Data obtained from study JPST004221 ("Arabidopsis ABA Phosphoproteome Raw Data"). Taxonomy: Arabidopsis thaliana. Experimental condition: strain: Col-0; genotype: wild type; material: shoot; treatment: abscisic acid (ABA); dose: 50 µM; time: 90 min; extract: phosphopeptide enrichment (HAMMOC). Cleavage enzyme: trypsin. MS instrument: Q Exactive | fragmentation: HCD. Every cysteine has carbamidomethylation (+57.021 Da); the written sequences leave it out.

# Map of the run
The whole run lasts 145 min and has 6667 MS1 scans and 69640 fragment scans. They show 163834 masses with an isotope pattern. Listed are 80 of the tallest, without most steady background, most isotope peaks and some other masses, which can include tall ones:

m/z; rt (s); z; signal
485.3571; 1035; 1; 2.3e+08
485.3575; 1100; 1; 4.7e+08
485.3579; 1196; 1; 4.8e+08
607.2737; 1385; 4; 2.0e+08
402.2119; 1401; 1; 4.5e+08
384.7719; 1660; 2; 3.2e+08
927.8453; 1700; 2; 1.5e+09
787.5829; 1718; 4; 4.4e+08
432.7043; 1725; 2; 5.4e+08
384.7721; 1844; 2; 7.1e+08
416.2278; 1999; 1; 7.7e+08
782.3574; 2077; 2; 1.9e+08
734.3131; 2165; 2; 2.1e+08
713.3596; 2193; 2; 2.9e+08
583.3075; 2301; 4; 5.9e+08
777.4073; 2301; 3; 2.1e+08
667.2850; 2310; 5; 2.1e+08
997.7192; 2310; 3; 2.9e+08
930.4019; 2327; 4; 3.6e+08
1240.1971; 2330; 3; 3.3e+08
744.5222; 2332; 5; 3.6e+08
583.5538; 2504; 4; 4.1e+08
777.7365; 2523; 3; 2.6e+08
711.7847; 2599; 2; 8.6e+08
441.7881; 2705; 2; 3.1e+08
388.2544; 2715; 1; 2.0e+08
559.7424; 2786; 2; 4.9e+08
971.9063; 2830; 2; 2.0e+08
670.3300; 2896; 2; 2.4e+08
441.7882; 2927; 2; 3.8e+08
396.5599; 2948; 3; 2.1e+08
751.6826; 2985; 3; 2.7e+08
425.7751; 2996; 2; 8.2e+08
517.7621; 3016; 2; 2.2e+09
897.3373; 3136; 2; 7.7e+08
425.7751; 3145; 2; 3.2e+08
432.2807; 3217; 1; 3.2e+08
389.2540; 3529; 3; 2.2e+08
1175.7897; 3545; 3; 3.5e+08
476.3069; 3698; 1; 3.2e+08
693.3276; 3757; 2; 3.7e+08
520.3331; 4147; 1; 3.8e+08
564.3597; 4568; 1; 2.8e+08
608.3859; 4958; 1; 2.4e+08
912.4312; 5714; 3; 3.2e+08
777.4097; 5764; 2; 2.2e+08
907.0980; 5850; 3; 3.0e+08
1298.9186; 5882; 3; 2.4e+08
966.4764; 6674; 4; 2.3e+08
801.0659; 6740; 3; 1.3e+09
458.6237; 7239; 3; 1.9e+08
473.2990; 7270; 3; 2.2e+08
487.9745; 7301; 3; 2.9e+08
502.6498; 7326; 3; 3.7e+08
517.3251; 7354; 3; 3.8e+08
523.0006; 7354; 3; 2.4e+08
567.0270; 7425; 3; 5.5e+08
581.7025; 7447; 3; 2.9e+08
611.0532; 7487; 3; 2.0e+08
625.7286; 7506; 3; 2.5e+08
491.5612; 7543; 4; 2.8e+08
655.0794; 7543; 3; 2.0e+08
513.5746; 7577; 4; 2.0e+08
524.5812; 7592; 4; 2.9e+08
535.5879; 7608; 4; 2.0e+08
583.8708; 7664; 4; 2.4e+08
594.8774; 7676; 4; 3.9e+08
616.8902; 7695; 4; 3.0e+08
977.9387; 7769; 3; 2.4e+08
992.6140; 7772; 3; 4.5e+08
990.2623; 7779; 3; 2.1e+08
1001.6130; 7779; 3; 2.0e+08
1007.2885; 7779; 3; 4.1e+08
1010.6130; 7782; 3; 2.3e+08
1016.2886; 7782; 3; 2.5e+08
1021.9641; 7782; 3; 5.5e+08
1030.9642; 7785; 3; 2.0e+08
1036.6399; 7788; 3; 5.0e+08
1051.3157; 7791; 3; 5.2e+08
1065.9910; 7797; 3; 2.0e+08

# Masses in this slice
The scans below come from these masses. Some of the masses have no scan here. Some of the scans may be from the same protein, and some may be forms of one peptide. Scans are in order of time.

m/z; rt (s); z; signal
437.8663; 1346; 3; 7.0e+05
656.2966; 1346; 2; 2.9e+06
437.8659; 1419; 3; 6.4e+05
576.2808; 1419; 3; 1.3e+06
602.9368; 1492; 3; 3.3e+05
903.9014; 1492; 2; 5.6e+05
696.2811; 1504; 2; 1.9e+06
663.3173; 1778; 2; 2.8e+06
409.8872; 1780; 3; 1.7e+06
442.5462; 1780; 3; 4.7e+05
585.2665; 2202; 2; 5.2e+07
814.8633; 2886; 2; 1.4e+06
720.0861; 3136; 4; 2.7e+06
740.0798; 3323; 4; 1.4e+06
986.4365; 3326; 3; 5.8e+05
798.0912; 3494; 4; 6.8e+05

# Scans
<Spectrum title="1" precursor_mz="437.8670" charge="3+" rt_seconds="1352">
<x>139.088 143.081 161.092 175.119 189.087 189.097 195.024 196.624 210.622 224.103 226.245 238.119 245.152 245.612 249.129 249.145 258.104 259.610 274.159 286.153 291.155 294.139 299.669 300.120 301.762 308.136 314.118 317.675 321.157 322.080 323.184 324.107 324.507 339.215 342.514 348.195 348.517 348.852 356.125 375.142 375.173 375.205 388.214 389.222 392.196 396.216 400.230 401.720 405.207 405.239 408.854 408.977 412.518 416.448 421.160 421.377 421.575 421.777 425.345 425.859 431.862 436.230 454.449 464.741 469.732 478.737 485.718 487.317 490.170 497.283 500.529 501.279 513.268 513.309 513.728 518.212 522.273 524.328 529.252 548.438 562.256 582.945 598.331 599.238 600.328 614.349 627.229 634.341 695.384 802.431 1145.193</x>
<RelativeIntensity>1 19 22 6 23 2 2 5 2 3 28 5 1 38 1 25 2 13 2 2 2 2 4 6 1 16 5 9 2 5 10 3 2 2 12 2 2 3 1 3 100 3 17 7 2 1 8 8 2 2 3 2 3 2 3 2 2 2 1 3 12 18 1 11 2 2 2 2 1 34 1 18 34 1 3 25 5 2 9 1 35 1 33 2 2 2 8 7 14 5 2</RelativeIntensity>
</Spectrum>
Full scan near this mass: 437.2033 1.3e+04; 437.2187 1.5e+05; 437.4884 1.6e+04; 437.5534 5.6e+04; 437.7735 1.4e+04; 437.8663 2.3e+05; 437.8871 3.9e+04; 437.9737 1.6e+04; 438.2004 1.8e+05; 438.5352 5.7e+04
Possible identities:
- STPGS[+79.9663]PAHPPGAR 99%
Fragment assignments: {"y11+++": 375.173, "y11++": 562.256, "y5+": 497.283, "y11-H3PO4++": 513.268, "y5++": 249.145, "b2+": 189.087, "a2+": 161.092, "y9-H3PO4++": 436.230, "parent-H2O+++": 431.862, "y10-H3PO4++": 464.741, "y6++": 317.675, "y4+": 400.230, "y8++": 401.720, "internal PGS[+79.9663]PAH": 627.229, "y6+": 634.341, "y1+": 175.119, "internal PGS[+79.9663]": 322.080, "y8+": 802.431, "y10++": 513.728, "y12+++": 408.854, "parent-H3PO4+++": 405.207, "y3-NH3+": 286.153, "internal PGS[+79.9663]PA": 490.170}

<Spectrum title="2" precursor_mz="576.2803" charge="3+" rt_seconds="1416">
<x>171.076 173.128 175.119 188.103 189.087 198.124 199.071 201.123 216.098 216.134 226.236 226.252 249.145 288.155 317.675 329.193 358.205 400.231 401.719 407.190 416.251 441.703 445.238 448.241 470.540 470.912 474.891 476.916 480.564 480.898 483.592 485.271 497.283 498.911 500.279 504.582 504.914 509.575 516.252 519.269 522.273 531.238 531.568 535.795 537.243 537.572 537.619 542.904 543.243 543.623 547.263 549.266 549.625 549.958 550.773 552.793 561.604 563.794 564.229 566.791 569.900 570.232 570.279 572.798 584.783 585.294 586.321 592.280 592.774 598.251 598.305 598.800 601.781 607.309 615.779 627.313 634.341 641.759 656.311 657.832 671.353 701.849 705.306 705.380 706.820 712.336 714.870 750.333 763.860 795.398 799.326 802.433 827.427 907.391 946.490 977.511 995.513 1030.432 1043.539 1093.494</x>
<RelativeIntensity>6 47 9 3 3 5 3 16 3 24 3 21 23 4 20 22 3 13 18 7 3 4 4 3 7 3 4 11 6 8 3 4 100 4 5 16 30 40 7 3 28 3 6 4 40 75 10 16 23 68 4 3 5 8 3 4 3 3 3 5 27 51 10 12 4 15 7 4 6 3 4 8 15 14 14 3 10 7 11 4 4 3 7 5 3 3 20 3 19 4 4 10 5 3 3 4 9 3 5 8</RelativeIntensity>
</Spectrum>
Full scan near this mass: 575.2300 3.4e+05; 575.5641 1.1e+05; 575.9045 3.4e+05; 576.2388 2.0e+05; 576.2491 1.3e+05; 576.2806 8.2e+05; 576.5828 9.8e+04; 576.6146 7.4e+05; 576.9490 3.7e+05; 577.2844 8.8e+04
Against scan 1, this peptide measures about 415.24 Da heavier. The peaks in common include that scan's y1+, y4+, y5+, y5++, y6+, y6++, y8+ and y8++.
Possible identities:
- TVSKS[+79.9663]TPGSPAHPPGAR 65%
- TVSKST[+79.9663]PGSPAHPPGAR 35%
The peaks do not settle the modification site.
Fragment assignments for the first candidate: {"y5+": 497.283, "parent-H3PO4+++": 543.623, "a2+": 173.128, "y15+++": 509.575, "y11++": 522.273, "internal SK": 216.134, "y5++": 249.145, "y6++": 317.675, "y15-H3PO4++": 714.870, "y15++": 763.860, "y8++": 401.719, "b2+": 201.123, "b12++": 615.779, "y13-H3PO4++": 607.309, "y4+": 400.231, "y12++": 572.798, "parent-H2O+++": 570.279, "y6+": 634.341, "y8+": 802.433, "b11-H3PO4+": 995.513, "y1+": 175.119, "y14+++ isotope": 480.898, "b11+": 1093.494, "b6-H3PO4+": 586.321, "y14+++": 480.564, "y7+": 705.380, "b9-H3PO4+": 827.427, "y11+": 1043.539, "b12-H3PO4++": 566.791, "internal SK-H2O": 198.124, "y14-H3PO4++": 671.353, "b3+": 288.155, "internal PGSPAH": 547.263, "b5-H3PO4+": 485.271, "y9++": 445.238, "b4+": 416.251, "b9-H2O+": 907.391, "y12-H2O++": 563.794, "y10+": 946.490}

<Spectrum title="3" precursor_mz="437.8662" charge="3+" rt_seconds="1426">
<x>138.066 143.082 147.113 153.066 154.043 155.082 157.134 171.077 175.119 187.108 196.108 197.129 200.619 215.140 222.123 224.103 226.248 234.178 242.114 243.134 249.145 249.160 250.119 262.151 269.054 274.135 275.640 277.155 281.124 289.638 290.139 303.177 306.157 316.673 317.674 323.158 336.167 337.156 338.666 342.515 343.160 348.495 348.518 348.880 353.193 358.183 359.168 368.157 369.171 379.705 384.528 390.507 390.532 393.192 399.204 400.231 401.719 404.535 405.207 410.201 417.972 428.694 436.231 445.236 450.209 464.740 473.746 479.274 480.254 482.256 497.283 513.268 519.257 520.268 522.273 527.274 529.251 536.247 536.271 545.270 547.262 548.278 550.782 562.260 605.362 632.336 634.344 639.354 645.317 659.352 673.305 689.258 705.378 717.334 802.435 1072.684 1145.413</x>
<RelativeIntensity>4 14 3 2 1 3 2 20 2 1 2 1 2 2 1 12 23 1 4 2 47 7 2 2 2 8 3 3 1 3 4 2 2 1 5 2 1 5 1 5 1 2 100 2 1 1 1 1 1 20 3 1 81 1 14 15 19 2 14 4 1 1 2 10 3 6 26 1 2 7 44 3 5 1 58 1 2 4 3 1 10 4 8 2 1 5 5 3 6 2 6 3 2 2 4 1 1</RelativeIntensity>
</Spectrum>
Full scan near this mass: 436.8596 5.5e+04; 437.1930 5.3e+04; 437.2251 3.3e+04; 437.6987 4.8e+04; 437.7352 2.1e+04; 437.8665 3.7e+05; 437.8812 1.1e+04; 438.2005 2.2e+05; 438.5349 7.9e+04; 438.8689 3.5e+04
The same precursor as scan 1. A modification may sit on another residue here, which would move the fragments between the two sites. The peaks in common include that scan's y1+, y4+, y5+, y5++, y6+, y6++, y8+ and y8++.
Possible identities:
- S[+79.9663]TPGSPAHPPGAR 60%
- ST[+79.9663]PGSPAHPPGAR 35%
The peaks do not settle the modification site.
Fragment assignments for the first candidate: {"y11+++": 348.518, "y11++": 522.273, "y5++": 249.145, "y5+": 497.283, "y10++": 473.746, "b2-H3PO4+": 171.077, "y8++": 401.719, "y4+": 400.231, "parent-H3PO4+++": 405.207, "internal PGS-H2O": 224.103, "internal PGSPAH": 547.262, "y9++": 445.236, "y10-H2O++": 464.740, "y6+": 634.344, "y6++": 317.674, "internal PGSPA": 410.201, "y8+": 802.435, "internal PGS": 242.114, "y11-H2O++": 513.268, "y9-H2O++": 436.231, "b8-H3PO4+": 717.334, "y7+": 705.378, "y1+": 175.119, "b2+": 269.054, "y3+": 303.177, "internal PAH": 306.157, "y5-NH3+": 480.254, "y4++": 200.619, "internal TPGS": 343.160, "b8-H3PO4++": 359.168, "y7++": 353.193}

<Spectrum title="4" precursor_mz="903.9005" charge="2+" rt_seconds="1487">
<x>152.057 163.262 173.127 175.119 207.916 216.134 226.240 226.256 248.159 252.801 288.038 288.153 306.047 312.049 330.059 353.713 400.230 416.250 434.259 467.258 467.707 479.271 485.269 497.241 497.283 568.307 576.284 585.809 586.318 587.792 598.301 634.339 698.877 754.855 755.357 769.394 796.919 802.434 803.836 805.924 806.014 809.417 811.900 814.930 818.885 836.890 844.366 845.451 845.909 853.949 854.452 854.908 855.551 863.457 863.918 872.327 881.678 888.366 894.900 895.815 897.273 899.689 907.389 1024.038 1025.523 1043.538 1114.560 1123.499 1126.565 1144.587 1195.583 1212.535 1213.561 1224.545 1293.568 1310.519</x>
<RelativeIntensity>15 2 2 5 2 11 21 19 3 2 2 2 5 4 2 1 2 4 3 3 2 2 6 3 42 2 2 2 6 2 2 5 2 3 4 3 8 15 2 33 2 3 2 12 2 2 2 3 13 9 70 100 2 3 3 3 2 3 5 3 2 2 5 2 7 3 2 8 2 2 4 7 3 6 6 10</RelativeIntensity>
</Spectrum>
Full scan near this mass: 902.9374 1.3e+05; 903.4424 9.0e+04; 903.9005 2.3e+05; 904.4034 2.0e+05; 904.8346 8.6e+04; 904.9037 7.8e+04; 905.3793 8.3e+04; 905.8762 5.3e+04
Against scan 1, the neutral mass is about 495.21 Da heavier. The peaks in common include scan 1's y1+, y4+, y5+, y6+ and y8+.
Possible identities:
- TVSKS[+79.9663]TPGS[+79.9663]PAHPPGAR 98%
Fragment assignments: {"parent-H3PO4++": 854.908, "y5+": 497.283, "y8+": 802.434, "internal SK": 216.134, "b12+": 1310.519, "y11+": 1123.499, "b12-H3PO4+": 1212.535, "y11-H3PO4+": 1025.523, "y13-H3PO4+": 1293.568, "b5-H3PO4+": 485.269, "b6-H3PO4+": 586.318, "y12+": 1224.545, "parent-H2O++": 894.900, "b9-H3PO4+": 907.389, "y1+": 175.119, "y6+": 634.339, "y15-H3PO4++ isotope": 755.357, "b4+": 416.250, "y15-H3PO4++": 754.855, "y12-H3PO4+": 1126.565, "y4+": 400.230, "y15++": 803.836, "y16-H2O++": 844.366, "a2+": 173.127, "b3+": 288.153}

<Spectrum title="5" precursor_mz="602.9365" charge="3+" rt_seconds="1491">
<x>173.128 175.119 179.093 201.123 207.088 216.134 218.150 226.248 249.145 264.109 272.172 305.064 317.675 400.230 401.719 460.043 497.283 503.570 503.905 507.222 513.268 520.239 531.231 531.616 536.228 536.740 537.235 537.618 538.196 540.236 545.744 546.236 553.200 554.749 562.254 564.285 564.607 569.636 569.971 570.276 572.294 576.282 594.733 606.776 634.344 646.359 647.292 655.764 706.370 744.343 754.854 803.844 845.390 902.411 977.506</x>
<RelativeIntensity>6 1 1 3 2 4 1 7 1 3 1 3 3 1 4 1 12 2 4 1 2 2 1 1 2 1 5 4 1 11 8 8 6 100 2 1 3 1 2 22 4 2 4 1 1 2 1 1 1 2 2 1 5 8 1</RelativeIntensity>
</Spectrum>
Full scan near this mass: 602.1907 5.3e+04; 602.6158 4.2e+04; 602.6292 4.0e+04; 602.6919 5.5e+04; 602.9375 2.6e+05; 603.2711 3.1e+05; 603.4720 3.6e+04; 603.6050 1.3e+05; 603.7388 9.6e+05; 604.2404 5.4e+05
Same neutral mass as scan 4, at another charge and at about the same time. Shared peaks include that scan's y1+, y4+, y5+, y6+ and y15++.
Possible identities:
- TVSKS[+79.9663]TPGS[+79.9663]PAHPPGAR 50%
- TVSKST[+79.9663]PGS[+79.9663]PAHPPGAR 45%
The peaks do not settle the modification site.
Fragment assignments for the first candidate: {"parent-H3PO4+++": 570.276, "y5+": 497.283, "a2+": 173.128, "y8++": 401.719, "y6++": 317.675, "b2+": 201.123, "y11++": 562.254, "y15+++": 536.228, "y15-H3PO4++": 754.854, "y11-H3PO4++": 513.268, "y6+": 634.344, "y4+": 400.230, "y5++": 249.145, "y13-H3PO4++": 647.292, "y15++": 803.844, "y1+": 175.119, "b12-H3PO4++": 606.776, "y14+++": 507.222, "b12++": 655.764}

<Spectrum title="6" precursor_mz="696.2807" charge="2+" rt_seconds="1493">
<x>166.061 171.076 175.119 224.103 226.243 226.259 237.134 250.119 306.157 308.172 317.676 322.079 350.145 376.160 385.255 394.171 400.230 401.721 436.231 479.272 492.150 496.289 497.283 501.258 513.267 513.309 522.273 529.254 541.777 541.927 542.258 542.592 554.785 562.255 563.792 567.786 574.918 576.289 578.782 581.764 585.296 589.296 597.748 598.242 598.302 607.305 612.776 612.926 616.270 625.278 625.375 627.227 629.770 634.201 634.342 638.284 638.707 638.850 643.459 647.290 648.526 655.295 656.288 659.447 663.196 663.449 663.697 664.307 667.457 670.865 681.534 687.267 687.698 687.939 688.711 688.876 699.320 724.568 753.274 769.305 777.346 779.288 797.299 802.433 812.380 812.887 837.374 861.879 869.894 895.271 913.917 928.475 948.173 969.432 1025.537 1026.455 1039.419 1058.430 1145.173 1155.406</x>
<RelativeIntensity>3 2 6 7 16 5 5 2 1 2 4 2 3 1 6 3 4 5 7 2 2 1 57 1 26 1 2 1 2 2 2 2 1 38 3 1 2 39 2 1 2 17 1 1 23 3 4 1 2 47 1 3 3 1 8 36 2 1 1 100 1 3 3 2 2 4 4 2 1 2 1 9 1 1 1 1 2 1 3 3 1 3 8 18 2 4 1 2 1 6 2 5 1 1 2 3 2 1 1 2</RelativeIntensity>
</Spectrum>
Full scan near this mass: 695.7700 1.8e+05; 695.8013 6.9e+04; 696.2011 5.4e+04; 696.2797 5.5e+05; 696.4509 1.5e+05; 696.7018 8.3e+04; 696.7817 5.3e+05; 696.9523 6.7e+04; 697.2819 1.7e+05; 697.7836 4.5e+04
Relative to scan 1, this peptide measures about 79.97 Da heavier. Recurring here: scan 1's y1+, y4+, y5+, y6+, y6++, y8+, y8++ and y11++.
Possible identities:
- S[+79.9663]TPGS[+79.9663]PAHPPGAR 98%
Fragment assignments: {"parent-H3PO4++": 647.290, "y5+": 497.283, "y11++": 562.255, "y11-H3PO4++": 513.267, "y8+": 802.433, "parent-H2O++": 687.267, "b8-H3PO4+": 797.299, "y6+": 634.342, "y9-H3PO4++": 436.231, "y1+": 175.119, "b8+": 895.271, "y8++": 401.721, "y10-H3PO4+": 928.475, "y12++": 612.776, "y6++": 317.676, "y4+": 400.230, "y12-H3PO4++": 563.792, "y10+": 1026.455, "internal PGS[+79.9663]PAH": 627.227, "internal PGS[+79.9663]": 322.079, "b5-H3PO4+": 492.150, "b2-H3PO4+": 171.076, "y11-H3PO4+": 1025.537, "internal PAH": 306.157, "y9+": 969.432}

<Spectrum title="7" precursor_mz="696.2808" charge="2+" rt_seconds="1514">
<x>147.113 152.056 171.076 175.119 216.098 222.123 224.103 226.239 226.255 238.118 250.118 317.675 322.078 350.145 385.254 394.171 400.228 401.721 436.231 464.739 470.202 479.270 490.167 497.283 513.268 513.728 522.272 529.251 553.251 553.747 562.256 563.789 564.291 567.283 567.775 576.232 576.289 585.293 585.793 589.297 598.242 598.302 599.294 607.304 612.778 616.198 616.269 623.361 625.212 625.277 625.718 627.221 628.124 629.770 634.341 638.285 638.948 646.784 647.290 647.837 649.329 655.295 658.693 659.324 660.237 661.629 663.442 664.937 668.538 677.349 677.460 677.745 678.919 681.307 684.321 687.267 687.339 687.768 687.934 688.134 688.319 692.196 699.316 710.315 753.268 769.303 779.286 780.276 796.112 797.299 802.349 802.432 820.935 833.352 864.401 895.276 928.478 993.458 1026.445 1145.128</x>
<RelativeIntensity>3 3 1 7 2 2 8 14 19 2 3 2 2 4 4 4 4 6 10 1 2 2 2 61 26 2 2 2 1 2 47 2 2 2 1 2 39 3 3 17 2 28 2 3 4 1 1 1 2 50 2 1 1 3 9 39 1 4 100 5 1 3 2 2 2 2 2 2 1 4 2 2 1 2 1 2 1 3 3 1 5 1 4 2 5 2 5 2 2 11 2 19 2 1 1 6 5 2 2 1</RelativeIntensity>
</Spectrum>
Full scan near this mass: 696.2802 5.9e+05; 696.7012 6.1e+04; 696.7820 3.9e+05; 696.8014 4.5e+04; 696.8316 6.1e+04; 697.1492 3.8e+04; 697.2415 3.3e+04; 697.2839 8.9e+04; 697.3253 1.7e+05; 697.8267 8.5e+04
The same precursor as scan 6 and at about the same time. The peaks in common include that scan's y5+, y6+, y6++, y8+, y8++, y10+, y11++ and y12++.
Possible identities:
- S[+79.9663]TPGS[+79.9663]PAHPPGAR 98%
Fragment assignments: {"parent-H3PO4++": 647.290, "y5+": 497.283, "y11++": 562.256, "y11-H3PO4++": 513.268, "y8+": 802.432, "b8-H3PO4+": 797.299, "y9-H3PO4++": 436.231, "y6+": 634.341, "y1+": 175.119, "b8+": 895.276, "y8++": 401.721, "y10-H3PO4+": 928.478, "y12++": 612.778, "y4+": 400.228, "parent-NH3++": 687.768, "parent-H2O++": 687.267, "y11-NH3++": 553.747, "y6++": 317.675, "y12-H3PO4++ isotope": 564.291, "y10+": 1026.445, "b7-H3PO4+": 660.237, "y12-H3PO4++": 563.789, "internal PGS[+79.9663]PA": 490.167, "y10++": 513.728, "internal PGS[+79.9663]": 322.078, "y10-H3PO4++": 464.739, "y11-H2O++": 553.251, "b2-H3PO4+": 171.076}

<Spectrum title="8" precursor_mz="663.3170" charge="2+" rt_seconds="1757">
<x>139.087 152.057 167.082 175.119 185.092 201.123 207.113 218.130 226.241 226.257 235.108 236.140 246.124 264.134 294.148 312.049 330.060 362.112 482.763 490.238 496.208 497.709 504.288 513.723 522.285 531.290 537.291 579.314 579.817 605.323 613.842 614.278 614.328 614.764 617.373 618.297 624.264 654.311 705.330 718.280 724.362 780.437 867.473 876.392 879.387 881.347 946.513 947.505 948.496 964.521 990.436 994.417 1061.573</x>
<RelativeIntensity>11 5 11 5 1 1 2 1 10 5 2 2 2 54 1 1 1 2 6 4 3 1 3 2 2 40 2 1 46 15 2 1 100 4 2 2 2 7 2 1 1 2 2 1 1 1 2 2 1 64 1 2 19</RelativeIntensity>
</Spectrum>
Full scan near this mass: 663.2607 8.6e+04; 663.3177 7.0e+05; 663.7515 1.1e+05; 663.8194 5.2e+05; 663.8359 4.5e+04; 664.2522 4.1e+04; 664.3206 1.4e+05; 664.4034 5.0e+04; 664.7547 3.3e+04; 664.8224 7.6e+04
Possible identities:
- S[+79.9663]PPPSYLSNKR 99%
Fragment assignments: {"parent-H3PO4++": 614.328, "y8+": 964.521, "b3-H3PO4+": 264.134, "y10++": 579.817, "y9++": 531.290, "y9+": 1061.573, "b2-H3PO4+": 167.082, "parent-H2O++": 654.311, "y8++": 482.763, "y1+": 175.119, "y4+": 504.288, "y6+": 780.437, "y5+": 617.373, "y9-H2O++": 522.285, "y7+": 867.473, "b3+": 362.112, "y8-H2O+": 946.513, "internal PS": 185.092, "internal LS": 201.123, "b7-H3PO4+": 724.362}

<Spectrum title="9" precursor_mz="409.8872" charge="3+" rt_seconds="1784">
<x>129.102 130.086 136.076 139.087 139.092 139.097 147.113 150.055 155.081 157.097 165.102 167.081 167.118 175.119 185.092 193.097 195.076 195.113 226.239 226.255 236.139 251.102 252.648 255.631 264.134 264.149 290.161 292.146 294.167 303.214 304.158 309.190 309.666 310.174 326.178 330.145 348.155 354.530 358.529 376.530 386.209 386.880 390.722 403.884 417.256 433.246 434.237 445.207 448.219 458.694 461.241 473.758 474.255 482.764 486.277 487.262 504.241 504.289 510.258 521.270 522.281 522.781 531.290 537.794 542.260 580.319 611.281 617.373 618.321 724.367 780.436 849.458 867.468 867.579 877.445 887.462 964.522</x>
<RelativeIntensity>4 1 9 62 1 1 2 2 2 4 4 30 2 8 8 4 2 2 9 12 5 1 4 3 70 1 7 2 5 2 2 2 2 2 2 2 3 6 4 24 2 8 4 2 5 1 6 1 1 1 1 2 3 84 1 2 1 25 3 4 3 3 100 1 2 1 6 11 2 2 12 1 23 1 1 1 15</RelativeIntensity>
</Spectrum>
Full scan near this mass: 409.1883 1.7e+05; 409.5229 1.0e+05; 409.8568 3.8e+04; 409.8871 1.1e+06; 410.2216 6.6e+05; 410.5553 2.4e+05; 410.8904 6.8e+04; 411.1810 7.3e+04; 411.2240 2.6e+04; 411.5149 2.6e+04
Compared with scan 8, this peptide measures about 97.98 Da lighter. Shared peaks include that scan's y1+, y4+, y5+, y6+, y7+, y8+, y8++ and y9++. Moved by the same mass: that scan's b3+ to 264.134.
Possible identities:
- S[-18.0106]PPPSYLSNKR 90%
Fragment assignments: {"y9++": 531.290, "y8++": 482.764, "b3+": 264.134, "a2+": 139.087, "b2+": 167.081, "y4+": 504.289, "y7+": 867.468, "y8+": 964.522, "y6+": 780.436, "y5+": 617.373, "imm Y": 136.076, "y1+": 175.119, "y10+++": 386.880, "internal PS": 185.092, "y7++": 434.237, "b6+": 611.281, "y9+++": 354.530, "a3+": 236.139, "y3+": 417.256, "internal PS-CO": 157.097, "y4++": 252.648, "y6++": 390.722, "y8-NH3++": 474.255, "internal PSY": 348.155, "y9-NH3++": 522.781, "y9-H2O++": 522.281, "internal PSY-H2O": 330.145, "y8-H2O++": 473.758, "y4-NH3+": 487.262, "parent-H2O+++": 403.884, "internal PP": 195.113, "internal PP-CO": 167.118, "y2+": 303.214, "internal PPPSY": 542.260, "b7+": 724.367, "y5++": 309.190, "b5+": 448.219, "internal PSYL": 461.241, "internal SY": 251.102, "internal PPSY": 445.207, "y4-H2O+": 486.277, "y7-H2O+": 849.458}

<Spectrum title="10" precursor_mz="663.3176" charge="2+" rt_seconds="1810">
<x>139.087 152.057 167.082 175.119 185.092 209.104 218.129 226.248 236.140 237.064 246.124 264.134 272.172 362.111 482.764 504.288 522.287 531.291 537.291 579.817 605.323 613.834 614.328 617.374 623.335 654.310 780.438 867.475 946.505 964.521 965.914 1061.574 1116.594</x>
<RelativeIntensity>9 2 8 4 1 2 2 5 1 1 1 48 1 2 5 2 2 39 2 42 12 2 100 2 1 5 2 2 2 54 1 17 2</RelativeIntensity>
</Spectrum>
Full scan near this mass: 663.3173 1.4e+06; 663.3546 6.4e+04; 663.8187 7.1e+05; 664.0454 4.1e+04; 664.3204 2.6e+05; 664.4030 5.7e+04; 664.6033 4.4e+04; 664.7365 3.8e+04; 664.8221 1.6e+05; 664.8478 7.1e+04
The same precursor as scan 8. Shared peaks include that scan's y5+, y6+, y7+, y8+, y8++, y9+, y9++ and y10++.
Possible identities:
- S[+79.9663]PPPSYLSNKR 99%
Fragment assignments: {"parent-H3PO4++": 614.328, "y8+": 964.521, "b3-H3PO4+": 264.134, "y10++": 579.817, "y9++": 531.291, "y9+": 1061.574, "b2-H3PO4+": 167.082, "y8++": 482.764, "parent-H2O++": 654.310, "y1+": 175.119, "y5+": 617.374, "y6+": 780.438, "y4+": 504.288, "y7+": 867.475, "y9-H2O++": 522.287, "y8-H2O+": 946.505, "b3+": 362.111, "a2+": 237.064, "internal PS": 185.092}

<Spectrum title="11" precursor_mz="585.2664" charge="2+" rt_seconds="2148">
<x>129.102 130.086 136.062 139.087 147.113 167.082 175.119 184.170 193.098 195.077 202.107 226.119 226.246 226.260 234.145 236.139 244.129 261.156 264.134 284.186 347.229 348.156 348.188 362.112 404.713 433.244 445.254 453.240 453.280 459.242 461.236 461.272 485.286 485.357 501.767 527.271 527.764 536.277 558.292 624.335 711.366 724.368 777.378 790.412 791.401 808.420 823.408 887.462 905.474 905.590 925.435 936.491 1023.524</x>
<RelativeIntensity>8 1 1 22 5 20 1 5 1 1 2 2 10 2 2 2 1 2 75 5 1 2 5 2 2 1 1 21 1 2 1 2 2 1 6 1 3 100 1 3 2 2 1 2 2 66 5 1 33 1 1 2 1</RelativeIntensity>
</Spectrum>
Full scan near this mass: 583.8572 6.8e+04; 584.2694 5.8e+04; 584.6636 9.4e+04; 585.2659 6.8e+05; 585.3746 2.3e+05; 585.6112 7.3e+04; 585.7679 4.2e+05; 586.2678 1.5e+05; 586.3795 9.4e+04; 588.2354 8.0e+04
Compared with scan 8, this peptide measures about 156.10 Da lighter. Recurring here: scan 8's b3+. Shifted by that mass: scan 8's y4+ to 348.188 (y3+ here), y5+ to 461.272 (y4+ here), y6+ to 624.335 (y5+ here), y7+ to 711.366 (y6+ here), y8+ to 808.420 (y7+ here).
Possible identities:
- S[+79.9663]PPPSYLSNK 99%
Fragment assignments: {"parent-H3PO4++": 536.277, "b3-H3PO4+": 264.134, "y7+": 808.420, "y8+": 905.474, "y8++": 453.240, "b2-H3PO4+": 167.082, "y1-H2O+": 129.102, "y9++": 501.767, "y1+": 147.113, "y3+": 348.188, "y5+": 624.335, "y7++": 404.713, "y6+": 711.366, "y7-H2O+": 790.412, "y2+": 261.156, "b7-H3PO4+": 724.368, "y4+": 461.272, "y7-NH3+": 791.401, "internal PSY": 348.156, "b3+": 362.112, "b9-H3PO4+": 925.435, "y1-NH3+": 130.086, "internal PPSYL": 558.292, "y8-H2O+": 887.462, "y2-NH3+": 244.129}

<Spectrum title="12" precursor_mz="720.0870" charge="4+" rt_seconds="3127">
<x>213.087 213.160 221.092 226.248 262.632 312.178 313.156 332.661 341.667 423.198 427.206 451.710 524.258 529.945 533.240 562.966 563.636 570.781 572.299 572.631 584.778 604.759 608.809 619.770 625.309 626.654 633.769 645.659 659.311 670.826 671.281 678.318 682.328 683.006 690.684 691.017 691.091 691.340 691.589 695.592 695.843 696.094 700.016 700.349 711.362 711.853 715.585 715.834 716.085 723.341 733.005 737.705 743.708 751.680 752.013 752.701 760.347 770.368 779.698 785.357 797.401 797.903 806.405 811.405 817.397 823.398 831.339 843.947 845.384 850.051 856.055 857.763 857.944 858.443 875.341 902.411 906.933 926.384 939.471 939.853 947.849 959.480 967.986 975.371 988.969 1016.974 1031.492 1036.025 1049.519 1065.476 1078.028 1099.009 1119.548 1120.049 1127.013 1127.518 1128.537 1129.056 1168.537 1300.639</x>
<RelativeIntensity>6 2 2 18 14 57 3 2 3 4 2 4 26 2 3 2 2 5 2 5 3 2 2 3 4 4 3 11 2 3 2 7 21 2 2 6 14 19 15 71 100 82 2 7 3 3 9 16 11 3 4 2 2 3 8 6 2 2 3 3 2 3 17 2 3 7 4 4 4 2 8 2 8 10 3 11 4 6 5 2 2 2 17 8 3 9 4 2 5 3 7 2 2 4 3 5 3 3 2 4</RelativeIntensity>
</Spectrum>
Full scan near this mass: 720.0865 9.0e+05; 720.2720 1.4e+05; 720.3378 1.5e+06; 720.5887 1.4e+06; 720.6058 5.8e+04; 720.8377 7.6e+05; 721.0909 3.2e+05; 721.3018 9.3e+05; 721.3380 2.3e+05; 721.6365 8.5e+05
Possible identities:
- [-17.0265]-QPAS[+79.9663]ERVPNSHPRPPVYGYGTPDHR 85%
- [-17.0265]-QPASERVPNS[+79.9663]HPRPPVYGYGTPDHR 10%
The peaks do not settle the modification site.
Fragment assignments for the first candidate: {"parent-H3PO4++++ isotope": 695.843, "parent-H3PO4++++ 2nd isotope": 696.094, "parent-H3PO4++++": 695.592, "y2+": 312.178, "y4+": 524.258, "y6+": 682.328, "y14++": 806.405, "b18-H3PO4++": 967.986, "parent-NH3++++": 715.834, "y4++": 262.632, "y8+": 902.411, "parent-NH3++++ isotope": 716.085, "b16-H3PO4++ isotope": 858.443, "b18++": 1016.974, "parent-H2O++++": 715.585, "b16-H3PO4++": 857.944, "b23+++": 856.055, "b20+++ isotope": 752.013, "b18+++": 678.318, "b20-H3PO4++": 1078.028, "internal PD": 213.087, "b20++ isotope": 1127.518, "b17-H3PO4++": 939.471, "b19-H3PO4++": 1049.519, "b10-H3PO4+": 1031.492, "y7++": 423.198, "b16++": 906.933, "y5+": 625.309, "b7+": 831.339, "y8++": 451.710, "y7+": 845.384, "y9++": 533.240, "b21+++": 785.357, "y9+": 1065.476, "b20+++": 751.680, "b20++": 1127.013, "b13-H3PO4++": 711.362, "y6++": 341.667, "y12-H2O++": 670.826, "b11-H3PO4++": 584.778, "y5++": 313.156, "b11++": 633.769, "y14-H2O++ isotope": 797.903, "y14-H2O++": 797.401, "y18+++": 683.006, "y6-H2O++": 332.661, "b13++": 760.347, "y3+": 427.206, "internal YG": 221.092, "b17+++": 659.311}

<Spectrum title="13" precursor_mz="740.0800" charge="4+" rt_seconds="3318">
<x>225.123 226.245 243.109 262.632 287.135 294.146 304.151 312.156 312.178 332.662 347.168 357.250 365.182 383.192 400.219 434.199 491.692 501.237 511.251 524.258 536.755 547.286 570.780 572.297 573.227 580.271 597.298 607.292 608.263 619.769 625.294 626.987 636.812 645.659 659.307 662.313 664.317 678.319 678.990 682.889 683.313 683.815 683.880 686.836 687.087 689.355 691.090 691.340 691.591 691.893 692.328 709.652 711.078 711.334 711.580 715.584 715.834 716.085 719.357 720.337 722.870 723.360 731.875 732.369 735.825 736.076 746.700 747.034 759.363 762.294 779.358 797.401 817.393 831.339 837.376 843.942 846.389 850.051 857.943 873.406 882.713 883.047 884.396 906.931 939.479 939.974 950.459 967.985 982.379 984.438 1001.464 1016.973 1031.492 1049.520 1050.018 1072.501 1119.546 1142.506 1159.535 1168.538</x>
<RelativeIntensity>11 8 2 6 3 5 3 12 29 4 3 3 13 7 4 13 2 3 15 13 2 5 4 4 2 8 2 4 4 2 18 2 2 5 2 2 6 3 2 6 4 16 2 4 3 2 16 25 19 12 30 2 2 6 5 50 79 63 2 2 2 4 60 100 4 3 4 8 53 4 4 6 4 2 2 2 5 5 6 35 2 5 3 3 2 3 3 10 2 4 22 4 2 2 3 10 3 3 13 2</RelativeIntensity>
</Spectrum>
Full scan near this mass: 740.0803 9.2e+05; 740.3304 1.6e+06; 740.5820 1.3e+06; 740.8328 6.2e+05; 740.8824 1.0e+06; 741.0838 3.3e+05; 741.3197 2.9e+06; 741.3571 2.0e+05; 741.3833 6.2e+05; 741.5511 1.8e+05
Against scan 12, the neutral mass is about 79.97 Da heavier. Shared peaks include that scan's b7+, b16++, b17+++, b18++, b18+++, y2+, y4+ and y4++. Shifted by that mass, divided by the ion's charge: that scan's b23+++ to 882.713, y6+ to 762.294, y8+ to 982.379, y8++ to 491.692, y9++ to 573.227.
Possible identities:
- [-17.0265]-QPAS[+79.9663]ERVPNSHPRPPVYGYGT[+79.9663]PDHR 85%
Fragment assignments: {"parent-H3PO4++++ isotope": 715.834, "parent-H3PO4++++ 2nd isotope": 716.085, "parent-H3PO4++++": 715.584, "y2+": 312.178, "y4+": 524.258, "b18-H3PO4++": 967.985, "y14-H3PO4++": 797.401, "y4++": 262.632, "b16-H3PO4++": 857.943, "y6-H3PO4+": 664.317, "y14++": 846.389, "b23+++ isotope": 883.047, "y6-H3PO4++": 332.662, "parent-NH3++++": 735.825, "b18++": 1016.973, "y6+": 762.294, "y5-H3PO4+": 607.292, "b19-H3PO4++ isotope": 1050.018, "b17-H3PO4++ isotope": 939.974, "y8-H3PO4+": 884.396, "parent-NH3++++ isotope": 736.076, "b16++": 906.931, "y5-H3PO4++": 304.151, "b18+++": 678.319, "b17-H3PO4++": 939.479, "y8++": 491.692, "b23+++": 882.713, "b19-H3PO4++": 1049.520, "b10-H3PO4+": 1031.492, "y18+++": 709.652, "y14-H2O++": 837.376, "y9++": 573.227, "b7+": 831.339, "y8+": 982.379, "b17+++": 659.307}

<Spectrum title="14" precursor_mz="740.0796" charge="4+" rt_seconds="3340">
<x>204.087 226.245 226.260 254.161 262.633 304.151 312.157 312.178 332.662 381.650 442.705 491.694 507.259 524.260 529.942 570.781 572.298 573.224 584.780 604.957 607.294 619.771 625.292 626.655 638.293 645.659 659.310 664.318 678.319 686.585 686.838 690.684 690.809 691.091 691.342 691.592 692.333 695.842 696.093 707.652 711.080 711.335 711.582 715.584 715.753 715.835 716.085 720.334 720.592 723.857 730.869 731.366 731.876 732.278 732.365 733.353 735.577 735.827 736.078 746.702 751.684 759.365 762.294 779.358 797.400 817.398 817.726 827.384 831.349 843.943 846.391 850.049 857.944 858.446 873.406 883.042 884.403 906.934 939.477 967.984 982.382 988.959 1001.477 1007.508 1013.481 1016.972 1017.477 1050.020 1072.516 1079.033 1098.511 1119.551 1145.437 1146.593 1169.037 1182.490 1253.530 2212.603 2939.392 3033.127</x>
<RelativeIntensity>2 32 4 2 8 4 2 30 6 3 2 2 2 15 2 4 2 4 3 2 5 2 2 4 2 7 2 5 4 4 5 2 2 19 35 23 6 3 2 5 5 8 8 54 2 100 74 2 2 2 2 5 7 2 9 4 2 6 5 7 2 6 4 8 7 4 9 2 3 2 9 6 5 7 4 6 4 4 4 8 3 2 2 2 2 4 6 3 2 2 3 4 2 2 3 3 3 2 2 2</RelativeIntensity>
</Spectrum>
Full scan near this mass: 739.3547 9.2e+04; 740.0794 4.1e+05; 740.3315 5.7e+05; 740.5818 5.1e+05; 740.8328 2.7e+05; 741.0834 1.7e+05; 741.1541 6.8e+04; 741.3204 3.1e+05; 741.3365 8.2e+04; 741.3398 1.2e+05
The same precursor as scan 13 and at about the same time. Recurring here: scan 13's y2+, y4+, y4++, y6+, y8+, y8++, y9++ and y14++.
Possible identities:
- [-17.0265]-QPAS[+79.9663]ERVPNSHPRPPVYGYGT[+79.9663]PDHR 85%
Fragment assignments: {"parent-H3PO4++++ isotope": 715.835, "parent-H3PO4++++ 2nd isotope": 716.085, "parent-H3PO4++++": 715.584, "y2+": 312.178, "y4+": 524.260, "y14++": 846.391, "b18-H3PO4++": 967.984, "y4++": 262.633, "b16-H3PO4++ isotope": 858.446, "y14-H3PO4++": 797.400, "b18++ isotope": 1017.477, "parent-NH3++++": 735.827, "y6-H3PO4++": 332.662, "y6-H3PO4+": 664.318, "b16-H3PO4++": 857.944, "parent-NH3++++ isotope": 736.078, "y5-H3PO4+": 607.294, "b16++": 906.934, "y8-H3PO4+": 884.403, "b17-H3PO4++": 939.477, "b18+++": 678.319, "y9++": 573.224, "y5-H3PO4++": 304.151, "y6+": 762.294, "b18++": 1016.972, "y8+": 982.382, "b7+": 831.349, "b11-H3PO4++": 584.780, "b19++": 1098.511, "y6++": 381.650, "parent-H2O++++": 735.577, "b16+++": 604.957, "b6+": 732.278, "y8++": 491.694, "b17+++": 659.310, "y8-H3PO4++": 442.705, "y7-H3PO4+": 827.384, "y9+": 1145.437, "b20+++": 751.684}

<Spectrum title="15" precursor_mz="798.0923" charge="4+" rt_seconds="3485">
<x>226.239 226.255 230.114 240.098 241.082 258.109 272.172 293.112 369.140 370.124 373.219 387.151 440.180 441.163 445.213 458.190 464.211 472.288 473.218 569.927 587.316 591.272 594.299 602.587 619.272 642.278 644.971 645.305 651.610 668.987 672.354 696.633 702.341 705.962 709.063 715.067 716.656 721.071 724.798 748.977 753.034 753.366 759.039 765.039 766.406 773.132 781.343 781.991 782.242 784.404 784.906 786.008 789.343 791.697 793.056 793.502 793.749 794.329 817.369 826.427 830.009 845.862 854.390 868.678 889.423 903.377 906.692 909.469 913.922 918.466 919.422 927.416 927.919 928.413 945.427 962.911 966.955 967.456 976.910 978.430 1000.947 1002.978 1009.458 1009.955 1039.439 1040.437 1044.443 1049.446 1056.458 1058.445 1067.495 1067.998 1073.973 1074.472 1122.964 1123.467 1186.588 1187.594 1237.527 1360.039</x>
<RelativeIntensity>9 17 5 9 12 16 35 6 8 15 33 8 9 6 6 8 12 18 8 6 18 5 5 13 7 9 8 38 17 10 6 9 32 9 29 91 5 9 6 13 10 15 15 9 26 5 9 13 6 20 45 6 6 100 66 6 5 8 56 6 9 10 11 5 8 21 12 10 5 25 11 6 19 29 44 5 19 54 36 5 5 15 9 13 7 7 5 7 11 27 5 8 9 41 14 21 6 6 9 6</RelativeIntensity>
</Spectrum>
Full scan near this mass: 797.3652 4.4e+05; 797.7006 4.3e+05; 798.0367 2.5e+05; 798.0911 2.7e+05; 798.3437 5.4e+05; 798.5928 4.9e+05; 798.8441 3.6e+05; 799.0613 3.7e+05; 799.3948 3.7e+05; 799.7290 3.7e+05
Possible identities:
- TS[+79.9663]DQRSNHGKEQIEDFYEQDDDVTPR 65%
- TSDQRS[+79.9663]NHGKEQIEDFYEQDDDVTPR 30%
The peaks do not settle the modification site.
Fragment assignments for the first candidate: {"y7+": 817.369, "y8+": 945.427, "y9+": 1074.472, "b16++": 976.910, "y2+": 272.172, "y3+": 373.219, "y6+": 702.341, "b16-H3PO4++ isotope": 928.413, "b17++": 1058.445, "b18++ isotope": 1123.467, "b15++": 903.377, "b16-H3PO4++": 927.919, "y4+": 472.288, "y5+": 587.316, "b16+++": 651.610, "b18++": 1122.964, "b18+++": 748.977, "b17-H3PO4++ isotope": 1009.955, "b15+++": 602.587, "y8-H2O++": 464.211, "b22+++": 906.692, "y9-H2O+": 1056.458, "b15-H3PO4++": 854.390, "b14++": 845.862, "y10+": 1237.527, "b13++": 781.343, "b18-H3PO4++": 1073.973, "b17+++": 705.962, "internal FYE": 440.180, "b17-H3PO4++": 1009.458, "b20+++": 830.009, "y8++": 473.218, "b17-H2O++": 1049.446, "y10++": 619.272, "y8-H2O+": 927.416, "b12++": 724.798}

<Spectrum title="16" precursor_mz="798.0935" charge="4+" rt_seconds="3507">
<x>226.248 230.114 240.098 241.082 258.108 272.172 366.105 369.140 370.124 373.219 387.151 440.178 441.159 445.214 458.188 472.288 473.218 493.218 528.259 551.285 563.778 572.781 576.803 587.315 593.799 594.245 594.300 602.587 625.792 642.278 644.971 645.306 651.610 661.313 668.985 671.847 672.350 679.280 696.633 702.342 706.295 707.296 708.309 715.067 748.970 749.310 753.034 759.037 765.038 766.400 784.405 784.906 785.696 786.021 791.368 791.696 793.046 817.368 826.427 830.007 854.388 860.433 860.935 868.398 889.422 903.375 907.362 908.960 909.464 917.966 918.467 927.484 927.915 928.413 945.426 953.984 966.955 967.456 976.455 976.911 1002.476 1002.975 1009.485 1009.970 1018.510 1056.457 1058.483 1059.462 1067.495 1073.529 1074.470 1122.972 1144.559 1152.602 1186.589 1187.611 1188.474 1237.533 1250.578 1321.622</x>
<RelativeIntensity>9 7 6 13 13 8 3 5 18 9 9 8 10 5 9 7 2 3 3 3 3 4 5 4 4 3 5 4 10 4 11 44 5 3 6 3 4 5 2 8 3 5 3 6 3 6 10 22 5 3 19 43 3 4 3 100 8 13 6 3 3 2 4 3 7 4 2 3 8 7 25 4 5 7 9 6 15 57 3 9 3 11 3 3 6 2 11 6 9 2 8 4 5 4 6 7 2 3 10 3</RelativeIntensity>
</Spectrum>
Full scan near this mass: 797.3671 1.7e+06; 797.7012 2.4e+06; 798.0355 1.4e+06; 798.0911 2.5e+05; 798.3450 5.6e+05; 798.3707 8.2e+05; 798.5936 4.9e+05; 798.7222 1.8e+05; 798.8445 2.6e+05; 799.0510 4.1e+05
Possible identities:
- T[+79.9663]SDQRSNHGKEQIEDFYEQDDDVTPR 45%
- TS[+79.9663]DQRSNHGKEQIEDFYEQDDDVTPR 30%
- TSDQRS[+79.9663]NHGKEQIEDFYEQDDDVTPR 15%
The peaks do not settle the modification site.
Fragment assignments for the first candidate: {"y7+": 817.368, "y8+": 945.426, "y3+": 373.219, "b16++": 976.911, "y2+": 272.172, "y9+": 1074.470, "y6+": 702.342, "b16-H3PO4++ isotope": 928.413, "y4+": 472.288, "b16-H3PO4++": 927.915, "b16+++": 651.610, "b15++": 903.375, "b18++": 1122.972, "y5+": 587.315, "b15+++": 602.587, "b20+++": 830.007, "b15-H3PO4++": 854.388, "y10+": 1237.533, "y9-H2O+": 1056.457, "y8++": 473.218}

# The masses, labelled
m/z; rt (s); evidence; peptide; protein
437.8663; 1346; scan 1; STPGS[+79.9663]PAHPPGAR; Phospholipase-like protein (PEARLI 4) family protein (A0A1P8B5D8)
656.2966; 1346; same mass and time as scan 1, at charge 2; STPGS[+79.9663]PAHPPGAR; Phospholipase-like protein (PEARLI 4) family protein (A0A1P8B5D8)
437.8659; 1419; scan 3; S[+79.9663]TPGSPAHPPGAR (site uncertain); Phospholipase-like protein (PEARLI 4) family protein (A0A1P8B5D8)
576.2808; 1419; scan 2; TVSKS[+79.9663]TPGSPAHPPGAR (site uncertain); Phospholipase-like protein (PEARLI 4) family protein (A0A1P8B5D8)
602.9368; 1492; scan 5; TVSKS[+79.9663]TPGS[+79.9663]PAHPPGAR (site uncertain); Phospholipase-like protein (PEARLI 4) family protein (A0A1P8B5D8)
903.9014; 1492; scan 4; TVSKS[+79.9663]TPGS[+79.9663]PAHPPGAR; Phospholipase-like protein (PEARLI 4) family protein (A0A1P8B5D8)
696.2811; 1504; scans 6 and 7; S[+79.9663]TPGS[+79.9663]PAHPPGAR; Phospholipase-like protein (PEARLI 4) family protein (A0A1P8B5D8)
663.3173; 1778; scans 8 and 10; S[+79.9663]PPPSYLSNKR; Phospholipase-like protein (PEARLI 4) family protein (A0A1P8B5D8)
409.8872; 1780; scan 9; S[-18.0106]PPPSYLSNKR; Phospholipase-like protein (PEARLI 4) family protein (A0A1P8B5D8)
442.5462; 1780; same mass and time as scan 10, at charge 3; S[+79.9663]PPPSYLSNKR; Phospholipase-like protein (PEARLI 4) family protein (A0A1P8B5D8)
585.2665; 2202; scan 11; S[+79.9663]PPPSYLSNK; Phospholipase-like protein (PEARLI 4) family protein (A0A1P8B5D8)
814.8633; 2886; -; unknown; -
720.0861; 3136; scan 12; [-17.0265]-QPAS[+79.9663]ERVPNSHPRPPVYGYGTPDHR (site uncertain); Phospholipase-like protein (PEARLI 4) family protein (A0A1P8B5D8)
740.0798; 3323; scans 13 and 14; [-17.0265]-QPAS[+79.9663]ERVPNSHPRPPVYGYGT[+79.9663]PDHR; Phospholipase-like protein (PEARLI 4) family protein (A0A1P8B5D8)
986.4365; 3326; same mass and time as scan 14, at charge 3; [-17.0265]-QPAS[+79.9663]ERVPNSHPRPPVYGYGT[+79.9663]PDHR; Phospholipase-like protein (PEARLI 4) family protein (A0A1P8B5D8)
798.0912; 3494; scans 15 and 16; TS[+79.9663]DQRSNHGKEQIEDFYEQDDDVTPR (site uncertain); a variant or close relative of Phospholipase-like protein (PEARLI 4) family protein (A0A1P8B5D8)

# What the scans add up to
- Scans 1, 2, 3, 4, 5, 6, 7, 8, 9, 10, 11, 12, 13, 14, 15 and 16: 6 peptides of Phospholipase-like protein (PEARLI 4) family protein (At4g38550, A0A1P8B5D8) or of its close relatives.